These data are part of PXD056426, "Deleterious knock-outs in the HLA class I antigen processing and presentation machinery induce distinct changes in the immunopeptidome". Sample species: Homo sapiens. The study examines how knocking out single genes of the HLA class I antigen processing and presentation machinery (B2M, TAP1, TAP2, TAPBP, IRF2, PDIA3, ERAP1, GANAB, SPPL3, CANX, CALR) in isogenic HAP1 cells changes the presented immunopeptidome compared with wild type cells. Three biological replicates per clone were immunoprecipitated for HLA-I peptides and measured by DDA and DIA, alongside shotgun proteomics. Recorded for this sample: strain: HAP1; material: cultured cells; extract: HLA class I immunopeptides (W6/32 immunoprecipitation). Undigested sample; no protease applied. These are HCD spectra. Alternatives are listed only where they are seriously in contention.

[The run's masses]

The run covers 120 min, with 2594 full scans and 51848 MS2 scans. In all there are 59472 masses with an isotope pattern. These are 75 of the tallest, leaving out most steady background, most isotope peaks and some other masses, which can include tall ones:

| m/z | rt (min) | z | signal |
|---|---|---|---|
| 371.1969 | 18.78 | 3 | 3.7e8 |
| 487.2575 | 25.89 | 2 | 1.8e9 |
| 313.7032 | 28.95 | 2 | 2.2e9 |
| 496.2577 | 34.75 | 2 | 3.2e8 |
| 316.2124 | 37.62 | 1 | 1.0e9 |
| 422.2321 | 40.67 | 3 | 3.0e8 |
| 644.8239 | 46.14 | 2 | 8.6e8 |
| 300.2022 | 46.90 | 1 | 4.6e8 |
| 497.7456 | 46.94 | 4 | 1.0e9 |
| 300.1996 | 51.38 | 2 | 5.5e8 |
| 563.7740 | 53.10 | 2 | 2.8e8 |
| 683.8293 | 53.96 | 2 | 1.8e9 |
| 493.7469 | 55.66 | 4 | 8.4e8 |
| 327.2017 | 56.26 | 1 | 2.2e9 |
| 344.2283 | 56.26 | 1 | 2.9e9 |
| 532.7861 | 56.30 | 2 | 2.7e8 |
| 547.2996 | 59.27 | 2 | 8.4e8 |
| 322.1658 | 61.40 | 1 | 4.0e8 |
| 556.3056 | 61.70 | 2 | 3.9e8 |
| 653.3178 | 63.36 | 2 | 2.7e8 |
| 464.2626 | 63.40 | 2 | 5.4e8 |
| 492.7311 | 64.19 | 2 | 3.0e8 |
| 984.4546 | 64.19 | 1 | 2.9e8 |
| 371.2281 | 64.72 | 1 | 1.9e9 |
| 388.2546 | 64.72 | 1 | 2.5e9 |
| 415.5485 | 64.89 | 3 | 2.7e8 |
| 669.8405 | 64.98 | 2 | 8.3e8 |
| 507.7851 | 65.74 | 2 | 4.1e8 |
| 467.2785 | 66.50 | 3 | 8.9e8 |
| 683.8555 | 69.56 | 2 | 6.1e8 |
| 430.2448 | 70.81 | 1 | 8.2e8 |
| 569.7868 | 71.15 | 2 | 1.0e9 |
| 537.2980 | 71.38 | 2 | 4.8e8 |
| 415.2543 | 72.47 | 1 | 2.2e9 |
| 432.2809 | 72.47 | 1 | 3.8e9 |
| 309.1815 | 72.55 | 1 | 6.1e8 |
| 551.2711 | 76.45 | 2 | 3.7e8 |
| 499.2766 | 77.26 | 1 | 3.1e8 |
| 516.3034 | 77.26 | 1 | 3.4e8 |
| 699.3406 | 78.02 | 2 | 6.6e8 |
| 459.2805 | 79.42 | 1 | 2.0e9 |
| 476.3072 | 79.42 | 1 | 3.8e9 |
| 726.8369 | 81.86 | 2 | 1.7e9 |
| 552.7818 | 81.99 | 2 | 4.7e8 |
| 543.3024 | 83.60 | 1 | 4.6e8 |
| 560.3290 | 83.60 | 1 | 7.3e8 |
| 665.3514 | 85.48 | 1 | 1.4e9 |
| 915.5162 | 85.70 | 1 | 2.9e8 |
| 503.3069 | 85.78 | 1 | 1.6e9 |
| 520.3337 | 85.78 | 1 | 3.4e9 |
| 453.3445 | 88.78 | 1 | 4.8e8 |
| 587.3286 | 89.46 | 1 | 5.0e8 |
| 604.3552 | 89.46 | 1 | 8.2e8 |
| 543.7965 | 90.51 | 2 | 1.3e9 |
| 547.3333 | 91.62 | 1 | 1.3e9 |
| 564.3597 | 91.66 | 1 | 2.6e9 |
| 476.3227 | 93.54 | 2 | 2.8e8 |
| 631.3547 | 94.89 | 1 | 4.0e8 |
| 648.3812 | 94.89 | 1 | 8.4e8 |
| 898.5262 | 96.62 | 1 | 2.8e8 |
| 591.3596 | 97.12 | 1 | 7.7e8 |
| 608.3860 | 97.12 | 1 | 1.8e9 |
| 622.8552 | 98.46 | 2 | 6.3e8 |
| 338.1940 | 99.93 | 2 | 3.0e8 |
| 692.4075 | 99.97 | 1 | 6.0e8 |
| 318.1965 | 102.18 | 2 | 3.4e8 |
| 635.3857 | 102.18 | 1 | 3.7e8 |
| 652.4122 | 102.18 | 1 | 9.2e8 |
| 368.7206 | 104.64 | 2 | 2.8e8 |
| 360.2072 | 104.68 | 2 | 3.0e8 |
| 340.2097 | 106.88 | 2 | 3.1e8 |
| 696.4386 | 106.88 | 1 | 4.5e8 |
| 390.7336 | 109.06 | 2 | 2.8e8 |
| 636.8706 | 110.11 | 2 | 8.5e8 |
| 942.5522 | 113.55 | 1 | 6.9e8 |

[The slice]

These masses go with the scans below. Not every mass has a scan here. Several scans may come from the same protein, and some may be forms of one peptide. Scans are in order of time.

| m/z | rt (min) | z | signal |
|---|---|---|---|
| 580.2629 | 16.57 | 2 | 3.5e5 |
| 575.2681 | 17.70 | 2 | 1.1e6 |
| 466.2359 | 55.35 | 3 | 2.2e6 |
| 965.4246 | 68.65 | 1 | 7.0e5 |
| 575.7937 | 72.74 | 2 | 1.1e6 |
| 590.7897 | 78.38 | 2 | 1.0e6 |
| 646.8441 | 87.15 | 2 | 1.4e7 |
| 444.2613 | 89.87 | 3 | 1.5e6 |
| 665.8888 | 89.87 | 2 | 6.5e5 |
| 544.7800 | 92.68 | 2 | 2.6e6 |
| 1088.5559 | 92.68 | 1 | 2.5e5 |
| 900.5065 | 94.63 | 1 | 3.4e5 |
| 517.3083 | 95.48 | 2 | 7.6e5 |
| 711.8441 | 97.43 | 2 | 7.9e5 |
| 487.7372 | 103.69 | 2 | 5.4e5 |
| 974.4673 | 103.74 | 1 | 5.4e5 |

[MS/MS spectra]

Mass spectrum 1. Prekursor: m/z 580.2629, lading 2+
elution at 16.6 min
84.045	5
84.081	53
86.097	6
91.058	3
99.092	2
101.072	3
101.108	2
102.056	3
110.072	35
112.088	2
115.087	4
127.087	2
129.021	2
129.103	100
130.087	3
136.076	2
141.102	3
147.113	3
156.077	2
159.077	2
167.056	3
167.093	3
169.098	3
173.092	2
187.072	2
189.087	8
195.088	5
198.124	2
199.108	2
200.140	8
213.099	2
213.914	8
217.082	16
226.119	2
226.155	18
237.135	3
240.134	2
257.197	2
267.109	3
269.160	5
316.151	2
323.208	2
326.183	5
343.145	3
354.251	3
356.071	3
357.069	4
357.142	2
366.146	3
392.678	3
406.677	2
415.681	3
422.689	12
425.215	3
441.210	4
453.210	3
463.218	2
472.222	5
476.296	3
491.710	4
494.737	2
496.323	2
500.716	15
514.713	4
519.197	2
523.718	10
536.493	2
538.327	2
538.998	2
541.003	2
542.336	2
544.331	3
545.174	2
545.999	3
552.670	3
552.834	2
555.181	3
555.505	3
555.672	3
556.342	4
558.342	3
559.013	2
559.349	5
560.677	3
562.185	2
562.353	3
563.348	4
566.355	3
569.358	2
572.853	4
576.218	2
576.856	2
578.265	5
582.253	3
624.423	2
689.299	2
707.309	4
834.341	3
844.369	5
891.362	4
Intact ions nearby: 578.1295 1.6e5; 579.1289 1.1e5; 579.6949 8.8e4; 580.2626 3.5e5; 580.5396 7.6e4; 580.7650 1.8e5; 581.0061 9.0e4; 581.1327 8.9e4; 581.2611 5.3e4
ID: SEVHEHDGHL (high, 99%)
From: Adipocyte plasma membrane-associated protein (APMAP, Q9HDC9)
Annotated peaks: immonium E-H2O 84.05, immonium L/I 86.10, immonium E 102.06, immonium H 110.07, a2 189.09, b2 217.08, y2 269.16, b3 316.15, y3 326.18, y7++ 422.69, a4 425.22, y4 441.21, b4 453.21, y8-H2O++ 463.22, y8++ 472.22, b9++ 514.71, internal HEHD 519.20, y5 578.27, b5 582.25, y6-H2O 689.30, y6 707.31, b7 834.34, y7 844.37, b8 891.36

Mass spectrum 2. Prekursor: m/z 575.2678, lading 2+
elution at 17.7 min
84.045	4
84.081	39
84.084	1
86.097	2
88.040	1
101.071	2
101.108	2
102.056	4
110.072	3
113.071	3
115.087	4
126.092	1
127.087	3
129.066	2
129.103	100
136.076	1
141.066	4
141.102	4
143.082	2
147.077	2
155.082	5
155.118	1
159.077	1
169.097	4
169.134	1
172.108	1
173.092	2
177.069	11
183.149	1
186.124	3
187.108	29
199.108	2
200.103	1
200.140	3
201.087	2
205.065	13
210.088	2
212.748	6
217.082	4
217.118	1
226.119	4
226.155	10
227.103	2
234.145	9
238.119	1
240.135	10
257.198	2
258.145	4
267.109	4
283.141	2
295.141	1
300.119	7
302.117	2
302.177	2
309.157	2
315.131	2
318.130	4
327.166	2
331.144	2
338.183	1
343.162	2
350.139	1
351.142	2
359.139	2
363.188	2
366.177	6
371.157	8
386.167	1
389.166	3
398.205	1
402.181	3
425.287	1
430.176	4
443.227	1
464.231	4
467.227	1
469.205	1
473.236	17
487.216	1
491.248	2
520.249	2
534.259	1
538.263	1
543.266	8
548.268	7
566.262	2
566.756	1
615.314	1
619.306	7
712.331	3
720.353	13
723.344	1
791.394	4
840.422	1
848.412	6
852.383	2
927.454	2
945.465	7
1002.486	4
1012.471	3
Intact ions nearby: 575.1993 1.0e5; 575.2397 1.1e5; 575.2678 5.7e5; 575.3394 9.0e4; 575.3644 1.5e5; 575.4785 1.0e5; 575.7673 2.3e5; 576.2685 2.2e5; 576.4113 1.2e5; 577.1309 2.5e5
ID: M(+15.99)GPGATAGGAEKS (high, 99%)
From: Ras-related protein Rab-1A (RAB1A, P62820)
Annotated peaks: immonium E-H2O 84.05, immonium K-NH3 84.08, y1-H2O 88.04, immonium K 101.11, immonium E 102.06, b2-CH4SO 141.07, a2 177.07, b2 205.07, y2-NH3 217.12, internal PGA 226.12, y2 234.15, b3-CH4SO 238.12, internal GPGA 283.14, b4-CH4SO 295.14, b3 302.12, internal GGAE 315.13, internal PGAT 327.17, a4 331.14, b4 359.14, y3 363.19, b5-CH4SO 366.18, internal PGATA 398.21, a5 402.18, b5 430.18, y11-H2O++ 464.23, b6-CH4SO 467.23, y11++ 473.24, y5 491.25, b7-CH4SO 538.26, prec-CH4SO++ 543.27, y6 548.27, prec-H2O++ 566.26, prec-NH3++ 566.76, y7 619.31, y8 720.35, b10-CH4SO 723.34, y9 791.39, y10 848.41, b11-CH4SO 852.38, y11-H2O 927.45, y11 945.47, y12 1002.49

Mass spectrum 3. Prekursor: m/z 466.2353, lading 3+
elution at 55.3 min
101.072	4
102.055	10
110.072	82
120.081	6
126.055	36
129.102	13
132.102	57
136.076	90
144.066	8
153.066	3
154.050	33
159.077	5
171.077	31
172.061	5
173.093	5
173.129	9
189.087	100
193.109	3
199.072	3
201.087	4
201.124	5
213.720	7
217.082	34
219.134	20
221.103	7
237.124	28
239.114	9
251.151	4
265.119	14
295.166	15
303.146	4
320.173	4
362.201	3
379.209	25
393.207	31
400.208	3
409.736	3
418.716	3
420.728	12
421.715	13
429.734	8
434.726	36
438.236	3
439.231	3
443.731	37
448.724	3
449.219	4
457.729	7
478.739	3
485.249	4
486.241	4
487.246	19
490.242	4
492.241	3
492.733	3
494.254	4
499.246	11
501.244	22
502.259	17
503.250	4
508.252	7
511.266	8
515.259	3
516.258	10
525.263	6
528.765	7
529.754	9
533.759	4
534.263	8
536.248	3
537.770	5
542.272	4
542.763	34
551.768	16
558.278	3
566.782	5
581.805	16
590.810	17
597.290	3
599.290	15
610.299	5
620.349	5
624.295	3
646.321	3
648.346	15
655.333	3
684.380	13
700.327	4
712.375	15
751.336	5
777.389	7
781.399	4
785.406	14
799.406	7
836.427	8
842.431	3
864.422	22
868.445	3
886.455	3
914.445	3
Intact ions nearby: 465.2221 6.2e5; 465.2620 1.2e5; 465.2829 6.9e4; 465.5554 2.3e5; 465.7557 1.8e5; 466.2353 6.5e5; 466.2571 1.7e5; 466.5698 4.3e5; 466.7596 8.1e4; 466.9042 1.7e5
ID: SEYRQSLHTYL (high, 99%)
From: Nucleolar protein 56 (NOP56, O00567)
Annotated peaks: immonium Q 101.07, immonium E 102.06, immonium H 110.07, y1 132.10, immonium Y 136.08, internal SL-CO 173.13, a2 189.09, b2-H2O 199.07, internal SL 201.12, b2 217.08, internal HT-H2O 221.10, internal TY-CO 237.12, internal HT 239.11, internal LH 251.15, internal TY 265.12, y2 295.17, internal YR 320.17, internal SLHT 439.23, internal EYR 449.22, b8-H2O++ 492.24, b8-NH3++ 492.73, b8++ 501.24, a4 508.25, y4-H2O 515.26, b4 536.25, b9-H2O++ 542.76, b9++ 551.77, y9-H2O++ 581.81, y9++ 590.81, b10-H2O++ 624.30, y10-H2O++ 646.32, y10++ 655.33, b6 751.34, a7 836.43, b7 864.42

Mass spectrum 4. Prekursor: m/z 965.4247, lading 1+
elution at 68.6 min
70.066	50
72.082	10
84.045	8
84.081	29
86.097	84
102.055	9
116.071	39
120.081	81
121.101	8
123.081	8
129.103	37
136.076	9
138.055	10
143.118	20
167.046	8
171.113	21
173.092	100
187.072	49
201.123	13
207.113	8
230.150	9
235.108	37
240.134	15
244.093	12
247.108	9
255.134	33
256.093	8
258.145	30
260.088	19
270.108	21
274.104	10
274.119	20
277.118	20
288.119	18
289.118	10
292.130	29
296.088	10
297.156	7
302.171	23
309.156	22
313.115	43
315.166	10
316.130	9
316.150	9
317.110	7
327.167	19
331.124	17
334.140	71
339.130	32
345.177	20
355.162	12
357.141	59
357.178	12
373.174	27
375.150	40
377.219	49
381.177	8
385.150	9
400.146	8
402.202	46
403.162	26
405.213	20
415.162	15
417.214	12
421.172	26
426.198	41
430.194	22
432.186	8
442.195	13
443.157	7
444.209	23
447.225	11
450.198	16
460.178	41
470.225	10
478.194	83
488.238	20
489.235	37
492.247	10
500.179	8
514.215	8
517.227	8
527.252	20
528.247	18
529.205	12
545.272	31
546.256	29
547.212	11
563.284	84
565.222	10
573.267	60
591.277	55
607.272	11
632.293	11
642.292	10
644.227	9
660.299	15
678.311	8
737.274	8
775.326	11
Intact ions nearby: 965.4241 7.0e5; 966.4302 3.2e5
ID: GEFSGISDGP (high, 99%)
From: Poly(A)-specific ribonuclease PARN (PARN, O95453)
Annotated peaks: immonium P 70.07, immonium E-H2O 84.05, immonium L/I 86.10, immonium E 102.06, y1 116.07, immonium F 120.08, y2 173.09, b2 187.07, internal SGI-H2O 240.13, internal SGI 258.15, internal SDG 260.09, y3-H2O 270.11, internal FSG-H2O 274.12, y3 288.12, internal FSG 292.13, internal ISD 316.15, b3 334.14, internal SGIS 345.18, y4-H2O 357.14, internal GISD 373.17, y4 375.15, internal FSGI 405.21, b4 421.17, a5 450.20, b5-H2O 460.18, y5-H2O 470.23, b5 478.19, y5 488.24, y6-H2O 527.25, a6 563.28, b6-H2O 573.27, b6 591.28, y7 632.29, b7-H2O 660.30, b7 678.31, b8-H2O 775.33

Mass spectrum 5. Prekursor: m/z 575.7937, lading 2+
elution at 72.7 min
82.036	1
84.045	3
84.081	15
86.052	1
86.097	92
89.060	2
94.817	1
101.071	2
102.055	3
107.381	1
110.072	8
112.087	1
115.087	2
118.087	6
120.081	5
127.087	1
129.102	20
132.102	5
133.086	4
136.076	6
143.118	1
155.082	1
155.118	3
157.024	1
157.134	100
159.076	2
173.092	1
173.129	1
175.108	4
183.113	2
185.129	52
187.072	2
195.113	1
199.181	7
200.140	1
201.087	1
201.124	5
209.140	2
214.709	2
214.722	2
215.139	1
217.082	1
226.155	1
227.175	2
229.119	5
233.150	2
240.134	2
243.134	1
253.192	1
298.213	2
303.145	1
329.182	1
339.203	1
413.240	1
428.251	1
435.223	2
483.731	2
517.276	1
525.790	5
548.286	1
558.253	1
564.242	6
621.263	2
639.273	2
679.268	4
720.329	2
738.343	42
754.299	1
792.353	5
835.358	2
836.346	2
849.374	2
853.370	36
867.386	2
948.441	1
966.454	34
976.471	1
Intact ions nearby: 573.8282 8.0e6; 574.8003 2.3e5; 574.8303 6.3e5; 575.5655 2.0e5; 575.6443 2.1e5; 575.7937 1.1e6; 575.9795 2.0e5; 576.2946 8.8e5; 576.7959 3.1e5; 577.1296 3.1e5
ID: ALLDYREDGV (high, 99%)
From: Translationally-controlled tumor protein (TPT1, P13693)
Annotated peaks: immonium E-H2O 84.05, immonium L/I 86.10, immonium E 102.06, immonium R-NH3 112.09, y1 118.09, immonium Y 136.08, a2 157.13, y2 175.11, b2 185.13, internal LL-CO 199.18, internal LD-CO 201.12, internal LL 227.18, internal LD 229.12, b3 298.21, b4 413.24, y8++ 483.73, internal LDYR 548.29, y5-NH3 558.25, internal DYRE 564.24, y6-H2O 720.33, y6 738.34, y7-H2O 835.36, y7-NH3 836.35, y7 853.37, y8-H2O 948.44, y8 966.45, b8 976.47

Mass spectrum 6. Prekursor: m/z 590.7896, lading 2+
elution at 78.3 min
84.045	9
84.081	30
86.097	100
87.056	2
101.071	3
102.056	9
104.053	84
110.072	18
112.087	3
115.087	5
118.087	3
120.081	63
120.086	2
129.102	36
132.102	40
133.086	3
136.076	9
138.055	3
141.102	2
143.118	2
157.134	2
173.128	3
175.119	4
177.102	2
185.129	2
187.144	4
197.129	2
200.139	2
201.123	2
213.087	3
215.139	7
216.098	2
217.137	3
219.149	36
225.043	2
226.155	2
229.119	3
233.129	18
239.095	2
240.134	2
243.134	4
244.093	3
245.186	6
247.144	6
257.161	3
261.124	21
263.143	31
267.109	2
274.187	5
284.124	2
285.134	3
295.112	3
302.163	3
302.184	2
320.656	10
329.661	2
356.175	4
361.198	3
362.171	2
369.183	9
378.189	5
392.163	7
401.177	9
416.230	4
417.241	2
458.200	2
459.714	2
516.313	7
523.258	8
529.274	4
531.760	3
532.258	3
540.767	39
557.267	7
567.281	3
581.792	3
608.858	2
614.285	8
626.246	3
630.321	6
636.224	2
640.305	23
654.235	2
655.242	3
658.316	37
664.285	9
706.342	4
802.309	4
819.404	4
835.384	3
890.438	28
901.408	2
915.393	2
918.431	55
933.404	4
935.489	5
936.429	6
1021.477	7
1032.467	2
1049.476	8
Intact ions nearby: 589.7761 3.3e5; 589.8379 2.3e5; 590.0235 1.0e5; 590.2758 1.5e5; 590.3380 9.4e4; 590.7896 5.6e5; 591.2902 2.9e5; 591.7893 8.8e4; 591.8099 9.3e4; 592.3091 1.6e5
ID: REDGVTPYMI (high, 99%)
From: Translationally-controlled tumor protein (TPT1, P13693)
Annotated peaks: immonium E-H2O 84.05, immonium L/I 86.10, immonium E 102.06, immonium M 104.05, immonium R-NH3 112.09, y1 132.10, immonium Y 136.08, internal VT-CO 173.13, internal VT 201.12, internal PY-CO 233.13, internal PY 261.12, y2 263.14, internal YM 295.11, b6-H2O++ 320.66, b6++ 329.66, internal TPY 362.17, b7-H2O++ 369.18, b7++ 378.19, internal PYM 392.16, b3 401.18, b4 458.20, b8++ 459.71, y4 523.26, a5 529.27, b5 557.27, a6 630.32, b6-H2O 640.31, b6 658.32, a8 890.44, b8-NH3 901.41, b8 918.43, a9 1021.48, b9 1049.48

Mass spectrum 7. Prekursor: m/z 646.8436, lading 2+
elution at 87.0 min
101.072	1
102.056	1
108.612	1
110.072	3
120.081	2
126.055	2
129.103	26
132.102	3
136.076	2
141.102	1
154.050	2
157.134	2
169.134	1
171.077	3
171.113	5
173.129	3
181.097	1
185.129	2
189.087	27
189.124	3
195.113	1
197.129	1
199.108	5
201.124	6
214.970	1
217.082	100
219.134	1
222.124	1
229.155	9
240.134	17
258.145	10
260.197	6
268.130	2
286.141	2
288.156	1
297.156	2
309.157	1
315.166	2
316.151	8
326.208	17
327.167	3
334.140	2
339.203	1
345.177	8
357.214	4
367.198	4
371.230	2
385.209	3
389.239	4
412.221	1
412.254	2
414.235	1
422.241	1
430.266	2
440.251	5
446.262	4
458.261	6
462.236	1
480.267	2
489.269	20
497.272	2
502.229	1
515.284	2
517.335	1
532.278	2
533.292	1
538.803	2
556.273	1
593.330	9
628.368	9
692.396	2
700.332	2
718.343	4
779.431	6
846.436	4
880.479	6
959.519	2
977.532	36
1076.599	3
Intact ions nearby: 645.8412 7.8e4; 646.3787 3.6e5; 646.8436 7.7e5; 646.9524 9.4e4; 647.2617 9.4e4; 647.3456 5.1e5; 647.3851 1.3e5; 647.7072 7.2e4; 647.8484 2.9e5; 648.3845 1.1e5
ID: SEVPTSVFGEKL (high, 99%)
From: Nucleolar protein 56 (NOP56, O00567)
Annotated peaks: immonium E 102.06, immonium F 120.08, y1 132.10, internal VP-CO 169.13, internal PT-CO 171.11, internal PT-H2O 181.10, a2 189.09, internal VP 197.13, internal PT 199.11, b2 217.08, internal EK-H2O 240.13, internal EK 258.15, y2 260.20, internal PTS-H2O 268.13, internal PTS 286.14, a3 288.16, internal GEK-H2O 297.16, internal GEK 315.17, b3 316.15, internal FGE 334.14, y3-H2O 371.23, internal VPTS 385.21, y3 389.24, y4 446.26, internal FGEK 462.24, y9-H2O++ 480.27, y9++ 489.27, internal PTSVF 532.28, y10++ 538.80, y5 593.33, y6 692.40, y7 779.43, y8 880.48, y9-H2O 959.52, y9 977.53, y10 1076.60

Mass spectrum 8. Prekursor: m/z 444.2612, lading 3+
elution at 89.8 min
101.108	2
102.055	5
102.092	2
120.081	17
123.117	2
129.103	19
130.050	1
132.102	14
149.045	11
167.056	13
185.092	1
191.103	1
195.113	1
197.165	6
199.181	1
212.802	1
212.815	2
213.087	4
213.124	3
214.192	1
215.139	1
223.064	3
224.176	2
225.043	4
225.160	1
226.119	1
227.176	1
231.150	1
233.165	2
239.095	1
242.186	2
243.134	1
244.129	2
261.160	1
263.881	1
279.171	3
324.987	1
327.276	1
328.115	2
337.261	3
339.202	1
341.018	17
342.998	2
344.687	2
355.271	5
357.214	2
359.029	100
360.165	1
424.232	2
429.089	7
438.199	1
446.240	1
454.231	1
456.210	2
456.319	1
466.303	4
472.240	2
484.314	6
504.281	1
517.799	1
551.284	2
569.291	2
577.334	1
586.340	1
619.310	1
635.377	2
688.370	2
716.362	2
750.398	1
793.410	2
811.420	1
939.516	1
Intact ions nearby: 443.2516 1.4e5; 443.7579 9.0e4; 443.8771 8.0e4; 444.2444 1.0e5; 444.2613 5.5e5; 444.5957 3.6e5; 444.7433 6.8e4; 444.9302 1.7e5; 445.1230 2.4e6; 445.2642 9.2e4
ID: KLLEPDDKLFI (high, 99%)
From: Phospholipid-transporting ATPase VD (ATP10D, Q9P241)
Annotated peaks: a1 101.11, immonium E 102.06, immonium F 120.08, y1 132.10, a2 214.19, b2-H2O 224.18, b2-NH3 225.16, b2 242.19, y2-H2O 261.16, y2 279.17, a3 327.28, internal PDD 328.12, b3-H2O 337.26, b3 355.27, internal DKL 357.21, y7++ 424.23, internal PDDK 456.21, a4 456.32, b4-H2O 466.30, internal DDKL 472.24, b4 484.31, internal DKLF 504.28, b9-H2O++ 517.80, internal PDDKL 569.29, y5 635.38, internal PDDKLF 716.36, y6 750.40, b7-H2O 793.41, b7 811.42, b8 939.52

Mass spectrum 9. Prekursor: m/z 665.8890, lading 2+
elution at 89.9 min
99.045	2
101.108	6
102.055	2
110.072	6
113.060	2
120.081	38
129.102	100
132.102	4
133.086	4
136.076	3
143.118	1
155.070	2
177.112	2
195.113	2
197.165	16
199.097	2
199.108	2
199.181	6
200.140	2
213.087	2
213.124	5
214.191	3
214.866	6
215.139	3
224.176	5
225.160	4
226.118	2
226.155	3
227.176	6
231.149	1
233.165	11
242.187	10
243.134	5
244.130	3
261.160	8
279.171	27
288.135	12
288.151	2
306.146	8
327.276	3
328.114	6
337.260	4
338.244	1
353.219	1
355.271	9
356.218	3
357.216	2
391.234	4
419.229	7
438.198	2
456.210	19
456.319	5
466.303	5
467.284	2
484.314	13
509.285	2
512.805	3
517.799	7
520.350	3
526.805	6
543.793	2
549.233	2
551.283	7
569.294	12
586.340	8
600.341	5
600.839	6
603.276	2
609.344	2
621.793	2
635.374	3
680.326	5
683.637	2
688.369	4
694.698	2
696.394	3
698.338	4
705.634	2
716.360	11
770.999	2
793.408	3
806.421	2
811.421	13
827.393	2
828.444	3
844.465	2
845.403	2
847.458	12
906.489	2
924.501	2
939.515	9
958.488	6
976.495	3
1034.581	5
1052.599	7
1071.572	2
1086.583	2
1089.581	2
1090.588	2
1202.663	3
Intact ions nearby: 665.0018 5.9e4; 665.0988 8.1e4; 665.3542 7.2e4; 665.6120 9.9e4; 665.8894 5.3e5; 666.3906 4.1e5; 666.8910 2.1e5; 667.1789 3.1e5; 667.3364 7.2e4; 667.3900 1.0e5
Same neutral mass as scan 8, in a different charge state and at about the same time. Shared peaks include scan 8's b2, b3, b4, b7, b8, y1, y2 and y5.
ID: KLLEPDDKLFI (high, 99%)
From: Phospholipid-transporting ATPase VD (ATP10D, Q9P241)
Annotated peaks: a1 101.11, immonium E 102.06, immonium F 120.08, y1 132.10, a2 214.19, b2-H2O 224.18, b2-NH3 225.16, b2 242.19, y2-H2O 261.16, y2 279.17, a3 327.28, internal PDD 328.11, b3-H2O 337.26, b3-NH3 338.24, b3 355.27, internal LLE 356.22, internal DKL 357.22, internal PDDK 456.21, a4 456.32, b4-H2O 466.30, b4-NH3 467.28, b4 484.31, b9-H2O++ 517.80, y4 520.35, b9++ 526.81, internal PDDKL 569.29, b10++ 600.34, b10++ iso1 600.84, y5 635.37, b6 696.39, internal PDDKLF 716.36, b7-H2O 793.41, b7 811.42, y7 847.46, b8 939.52, y8-H2O 958.49, y8 976.50, b9-H2O 1034.58, b9 1052.60, y9-H2O 1071.57, y9 1089.58, y9 iso1 1090.59, y10 1202.66

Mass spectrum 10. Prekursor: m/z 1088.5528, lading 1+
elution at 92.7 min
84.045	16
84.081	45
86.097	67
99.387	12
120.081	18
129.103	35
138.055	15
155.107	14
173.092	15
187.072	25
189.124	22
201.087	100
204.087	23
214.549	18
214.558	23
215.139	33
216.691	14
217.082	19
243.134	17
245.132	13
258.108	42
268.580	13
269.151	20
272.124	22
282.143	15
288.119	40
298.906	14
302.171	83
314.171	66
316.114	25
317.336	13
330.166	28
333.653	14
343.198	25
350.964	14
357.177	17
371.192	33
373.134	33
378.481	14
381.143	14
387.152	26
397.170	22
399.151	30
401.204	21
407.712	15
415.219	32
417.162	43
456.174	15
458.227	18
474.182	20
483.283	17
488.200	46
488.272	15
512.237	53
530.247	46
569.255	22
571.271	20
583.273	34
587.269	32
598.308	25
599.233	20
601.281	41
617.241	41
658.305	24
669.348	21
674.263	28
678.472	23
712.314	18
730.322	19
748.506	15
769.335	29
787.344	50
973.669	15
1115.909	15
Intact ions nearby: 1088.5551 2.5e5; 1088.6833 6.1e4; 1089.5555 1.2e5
ID: AEITDAEGLGL (high, 99%)
From: Dynactin subunit 1 (DCTN1, Q14203)
Annotated peaks: immonium E-H2O 84.05, immonium L/I 86.10, a2 173.09, y2 189.12, b2 201.09, internal AEG 258.11, internal TDA 288.12, b3 314.17, internal DAE 316.11, internal ITD 330.17, internal EGLG 357.18, internal AEGL 371.19, internal DAEG 373.13, internal ITDA 401.20, b4 415.22, internal TDAE 417.16, y5 488.27, b5-H2O 512.24, b5 530.25, b6-H2O 583.27, b6 601.28, b7-H2O 712.31, b7 730.32, b8-H2O 769.34, b8 787.34

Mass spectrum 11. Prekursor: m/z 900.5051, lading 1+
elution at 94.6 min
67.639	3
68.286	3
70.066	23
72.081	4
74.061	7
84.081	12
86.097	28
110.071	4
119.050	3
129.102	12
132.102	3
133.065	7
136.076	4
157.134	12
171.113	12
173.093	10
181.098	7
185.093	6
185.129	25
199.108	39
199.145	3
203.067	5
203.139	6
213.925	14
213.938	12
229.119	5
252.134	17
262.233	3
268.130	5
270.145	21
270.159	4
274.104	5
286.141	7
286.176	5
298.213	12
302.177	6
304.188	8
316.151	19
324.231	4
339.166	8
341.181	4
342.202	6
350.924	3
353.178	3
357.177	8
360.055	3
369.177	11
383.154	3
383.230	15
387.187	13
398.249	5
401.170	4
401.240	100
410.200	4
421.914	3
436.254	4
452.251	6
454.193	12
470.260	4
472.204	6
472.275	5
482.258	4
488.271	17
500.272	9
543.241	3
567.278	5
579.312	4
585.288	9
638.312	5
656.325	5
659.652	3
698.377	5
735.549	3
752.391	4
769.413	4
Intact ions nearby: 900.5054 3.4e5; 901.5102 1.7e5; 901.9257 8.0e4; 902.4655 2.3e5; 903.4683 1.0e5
ID: ALLDSPTAL (fairly high, 95%)
From: Kinesin-like protein KIF16B (KIF16B, Q96L93)
Annotated peaks: immonium P 70.07, immonium T 74.06, immonium L/I 86.10, y1 132.10, a2 157.13, internal PT-CO 171.11, internal TA 173.09, internal PT-H2O 181.10, internal SP 185.09, b2 185.13, internal PT 199.11, internal DS 203.07, y2 203.14, internal LD 229.12, internal PTA-H2O 252.13, internal SPT-H2O 268.13, internal PTA 270.15, internal SPT 286.14, y3-H2O 286.18, b3 298.21, y3 304.19, internal LDS 316.15, internal LLD 342.20, internal SPTA 357.18, y4-H2O 383.23, internal DSPT 401.17, y4 401.24, y5-H2O 470.26, a5 472.28, b5-H2O 482.26, y5 488.27, b5 500.27, b6-H2O 579.31, y6-H2O 585.29, b7 698.38, b8 769.41

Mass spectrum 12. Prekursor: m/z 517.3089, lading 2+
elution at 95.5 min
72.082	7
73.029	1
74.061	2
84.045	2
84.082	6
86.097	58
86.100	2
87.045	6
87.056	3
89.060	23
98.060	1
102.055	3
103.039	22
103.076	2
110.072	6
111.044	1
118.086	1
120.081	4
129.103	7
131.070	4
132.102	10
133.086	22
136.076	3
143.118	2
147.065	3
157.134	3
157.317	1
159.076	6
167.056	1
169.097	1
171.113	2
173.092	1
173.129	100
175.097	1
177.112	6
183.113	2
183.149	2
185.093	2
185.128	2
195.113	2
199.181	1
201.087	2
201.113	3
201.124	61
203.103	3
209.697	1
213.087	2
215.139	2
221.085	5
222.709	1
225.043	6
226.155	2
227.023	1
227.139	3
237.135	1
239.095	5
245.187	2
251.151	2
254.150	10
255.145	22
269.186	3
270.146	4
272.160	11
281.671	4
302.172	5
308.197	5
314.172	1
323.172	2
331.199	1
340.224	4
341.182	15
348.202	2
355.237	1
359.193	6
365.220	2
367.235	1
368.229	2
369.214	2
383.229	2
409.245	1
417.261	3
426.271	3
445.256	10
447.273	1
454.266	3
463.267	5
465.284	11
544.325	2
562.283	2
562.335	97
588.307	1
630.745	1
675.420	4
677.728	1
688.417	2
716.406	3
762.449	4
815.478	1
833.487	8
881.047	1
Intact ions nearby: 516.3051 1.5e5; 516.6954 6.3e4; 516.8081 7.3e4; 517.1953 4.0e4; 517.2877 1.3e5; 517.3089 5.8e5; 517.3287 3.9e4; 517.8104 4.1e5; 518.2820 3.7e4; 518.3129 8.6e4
ID: SLASLPPLHV (high, 99%)
From: Dynactin subunit 1 (DCTN1, Q14203)
Annotated peaks: immonium V 72.08, immonium L/I 86.10, immonium H 110.07, y1 118.09, internal LA-CO 157.13, internal AS 159.08, a2 173.13, b2-H2O 183.11, internal LA 185.13, internal PP 195.11, b2 201.12, y2-H2O 237.14, internal LH 251.15, b3-H2O 254.15, y2 255.15, b3 272.16, y5++ 281.67, internal LPP 308.20, a4 331.20, b4-H2O 341.18, internal PLH 348.20, b4 359.19, y3 368.23, internal ASLP 369.21, internal PPLH 445.26, y4-H2O 447.27, b5-H2O 454.27, y4 465.28, y5 562.34, y6 675.42, y7 762.45, y8-H2O 815.48, y8 833.49

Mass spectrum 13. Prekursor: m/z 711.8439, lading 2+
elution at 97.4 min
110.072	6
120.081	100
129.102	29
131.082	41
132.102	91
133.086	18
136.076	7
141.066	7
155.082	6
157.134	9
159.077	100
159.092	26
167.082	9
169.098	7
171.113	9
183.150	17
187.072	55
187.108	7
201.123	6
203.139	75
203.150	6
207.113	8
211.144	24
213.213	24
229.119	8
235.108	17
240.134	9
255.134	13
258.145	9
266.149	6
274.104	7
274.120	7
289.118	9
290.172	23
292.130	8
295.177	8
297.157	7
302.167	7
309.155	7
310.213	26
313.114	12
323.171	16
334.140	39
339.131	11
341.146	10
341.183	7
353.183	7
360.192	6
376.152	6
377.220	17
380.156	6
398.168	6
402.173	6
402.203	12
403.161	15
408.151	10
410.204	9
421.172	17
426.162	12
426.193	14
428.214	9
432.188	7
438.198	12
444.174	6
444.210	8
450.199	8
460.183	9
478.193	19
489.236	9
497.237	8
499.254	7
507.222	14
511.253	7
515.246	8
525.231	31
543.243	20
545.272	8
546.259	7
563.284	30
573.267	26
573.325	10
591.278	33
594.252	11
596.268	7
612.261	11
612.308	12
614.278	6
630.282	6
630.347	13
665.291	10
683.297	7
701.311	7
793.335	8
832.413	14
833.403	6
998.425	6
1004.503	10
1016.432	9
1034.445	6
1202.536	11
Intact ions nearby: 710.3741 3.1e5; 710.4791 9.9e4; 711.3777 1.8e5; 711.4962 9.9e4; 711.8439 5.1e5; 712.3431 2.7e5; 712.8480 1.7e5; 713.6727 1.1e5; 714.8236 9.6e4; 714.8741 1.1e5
Relative to scan 4, the neutral mass is about 457.26 Da heavier. Shared peaks include that scan's b2, b3, b4, b5 and b6. Shifted by that mass: that scan's y1 to 573.33 (y6 here), y2 to 630.35 (y7 here), y4 to 832.41 (y9 here).
ID: GEFSGISDGPSVSAL (high, 99%)
From: Poly(A)-specific ribonuclease PARN (PARN, O95453)
Annotated peaks: immonium F 120.08, y1 132.10, internal GP 155.08, a2 159.08, internal SV-H2O 169.10, internal GI 171.11, b2 187.07, internal SV 187.11, internal IS 201.12, y2 203.14, internal FS-CO 207.11, internal FS 235.11, internal SGI-H2O 240.13, internal SGI 258.15, internal FSG-H2O 274.12, y3 290.17, internal FSG 292.13, b3 334.14, internal GPSV 341.18, b4-H2O 403.16, b4 421.17, a5 450.20, b5-H2O 460.18, b5 478.19, a6 563.28, b6-H2O 573.27, y6 573.33, b6 591.28, y7 630.35, b8 793.34, y9 832.41, b11-H2O 1016.43, b11 1034.45, b13-H2O 1202.54

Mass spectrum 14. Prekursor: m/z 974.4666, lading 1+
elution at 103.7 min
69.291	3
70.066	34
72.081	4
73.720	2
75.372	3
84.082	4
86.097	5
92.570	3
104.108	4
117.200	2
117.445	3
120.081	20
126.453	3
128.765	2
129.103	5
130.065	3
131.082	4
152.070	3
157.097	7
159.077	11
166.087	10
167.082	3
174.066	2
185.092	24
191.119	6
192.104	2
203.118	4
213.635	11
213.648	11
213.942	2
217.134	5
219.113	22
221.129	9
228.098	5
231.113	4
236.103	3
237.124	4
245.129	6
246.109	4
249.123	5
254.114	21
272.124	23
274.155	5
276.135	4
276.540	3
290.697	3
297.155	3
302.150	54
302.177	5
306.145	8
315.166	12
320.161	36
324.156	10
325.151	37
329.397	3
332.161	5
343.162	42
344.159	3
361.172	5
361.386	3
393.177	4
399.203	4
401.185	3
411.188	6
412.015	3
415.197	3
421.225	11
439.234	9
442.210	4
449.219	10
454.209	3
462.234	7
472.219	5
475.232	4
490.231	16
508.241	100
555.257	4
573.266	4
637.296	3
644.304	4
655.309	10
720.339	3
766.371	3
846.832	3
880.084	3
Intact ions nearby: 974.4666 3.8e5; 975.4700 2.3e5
ID: FATFPSSAF (high, 99%)
From: Dynactin subunit 1 (DCTN1, Q14203)
Annotated peaks: immonium P 70.07, immonium F 120.08, y1 166.09, a2 191.12, b2 219.11, internal SSA-H2O 228.10, y2 237.12, internal SSA 246.11, internal PSS-H2O 254.11, internal PSS 272.12, y3-H2O 306.15, b3 320.16, y3 324.16, internal FPS 332.16, internal PSSA 343.16, y4-H2O 393.18, y4 411.19, b4-H2O 449.22, y5-H2O 490.23, y5 508.24, y6-H2O 637.30, y6 655.31, b7-H2O 720.34

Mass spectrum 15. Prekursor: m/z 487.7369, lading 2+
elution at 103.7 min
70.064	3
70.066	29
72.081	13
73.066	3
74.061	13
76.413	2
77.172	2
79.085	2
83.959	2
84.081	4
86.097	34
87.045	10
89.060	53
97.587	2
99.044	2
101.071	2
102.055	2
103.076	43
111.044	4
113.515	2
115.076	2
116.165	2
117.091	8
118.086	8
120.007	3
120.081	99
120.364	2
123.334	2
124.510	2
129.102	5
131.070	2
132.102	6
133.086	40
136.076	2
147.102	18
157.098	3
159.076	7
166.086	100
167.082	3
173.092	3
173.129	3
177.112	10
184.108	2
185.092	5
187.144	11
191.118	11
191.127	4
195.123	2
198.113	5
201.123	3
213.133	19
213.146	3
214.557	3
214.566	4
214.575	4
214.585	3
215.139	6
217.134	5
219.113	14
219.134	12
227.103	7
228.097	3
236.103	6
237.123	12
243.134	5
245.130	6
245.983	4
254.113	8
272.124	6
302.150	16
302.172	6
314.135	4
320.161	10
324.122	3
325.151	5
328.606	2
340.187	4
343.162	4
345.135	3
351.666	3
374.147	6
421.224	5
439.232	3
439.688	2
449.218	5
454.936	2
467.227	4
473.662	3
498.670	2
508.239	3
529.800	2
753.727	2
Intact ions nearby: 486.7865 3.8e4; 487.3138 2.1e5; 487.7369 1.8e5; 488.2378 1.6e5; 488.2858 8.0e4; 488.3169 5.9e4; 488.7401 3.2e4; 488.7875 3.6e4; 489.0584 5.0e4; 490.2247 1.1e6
The same neutral mass as scan 14, in a different charge state and at about the same time. Recurring here: that scan's b2, b3, y1, y2 and y5.
ID: FATFPSSAF (fairly high, 95%)
From: Dynactin subunit 1 (DCTN1, Q14203)
Annotated peaks: immonium P 70.07, immonium T 74.06, immonium F 120.08, y1 166.09, a2 191.12, b2 219.11, y2 237.12, internal PSS-H2O 254.11, internal PSS 272.12, b3-H2O 302.15, b3 320.16, internal PSSA 343.16, a4 439.23, b4-H2O 449.22, b4 467.23, y5 508.24

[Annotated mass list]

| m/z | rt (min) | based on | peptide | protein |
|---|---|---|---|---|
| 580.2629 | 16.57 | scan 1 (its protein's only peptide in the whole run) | SEVHEHDGHL | APMAP (rests on one peptide) |
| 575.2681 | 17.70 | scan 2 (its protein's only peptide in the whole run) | M(+15.99)GPGATAGGAEKS | RAB1A (rests on one peptide) |
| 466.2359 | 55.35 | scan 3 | SEYRQSLHTYL | NOP56 |
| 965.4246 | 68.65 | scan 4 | GEFSGISDGP | PARN |
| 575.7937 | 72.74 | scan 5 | ALLDYREDGV | TPT1 |
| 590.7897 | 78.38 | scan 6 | REDGVTPYMI | TPT1 |
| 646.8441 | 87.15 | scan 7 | SEVPTSVFGEKL | NOP56 |
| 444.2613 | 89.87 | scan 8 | KLLEPDDKLFI | ATP10D |
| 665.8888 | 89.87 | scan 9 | KLLEPDDKLFI | ATP10D |
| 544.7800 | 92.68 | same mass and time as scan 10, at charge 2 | AEITDAEGLGL | DCTN1 |
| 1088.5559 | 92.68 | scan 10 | AEITDAEGLGL | DCTN1 |
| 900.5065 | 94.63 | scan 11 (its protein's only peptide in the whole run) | ALLDSPTAL | KIF16B (rests on one peptide) |
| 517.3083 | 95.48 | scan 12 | SLASLPPLHV | DCTN1 |
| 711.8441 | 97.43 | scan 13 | GEFSGISDGPSVSAL | PARN |
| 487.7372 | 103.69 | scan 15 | FATFPSSAF | DCTN1 |
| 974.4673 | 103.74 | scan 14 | FATFPSSAF | DCTN1 |

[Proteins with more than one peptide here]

- Scans 3 and 7: 2 peptides of Nucleolar protein 56 (NOP56, O00567). These scans cover residues 275-285 and 386-397 of its 594 residues.
- Scans 4 and 13: 2 peptides of Poly(A)-specific ribonuclease PARN (PARN, O95453). These scans cover residues 29-43 of its 639 residues.
- Scans 5 and 6: 2 peptides of Translationally-controlled tumor protein (TPT1, P13693). These scans cover residues 147-161 of its 172 residues.
- Scans 10, 12, 14 and 15: 3 peptides of Dynactin subunit 1 (DCTN1, Q14203). These scans cover residues 933-943, 1122-1131 and 1223-1231 of its 1278 residues.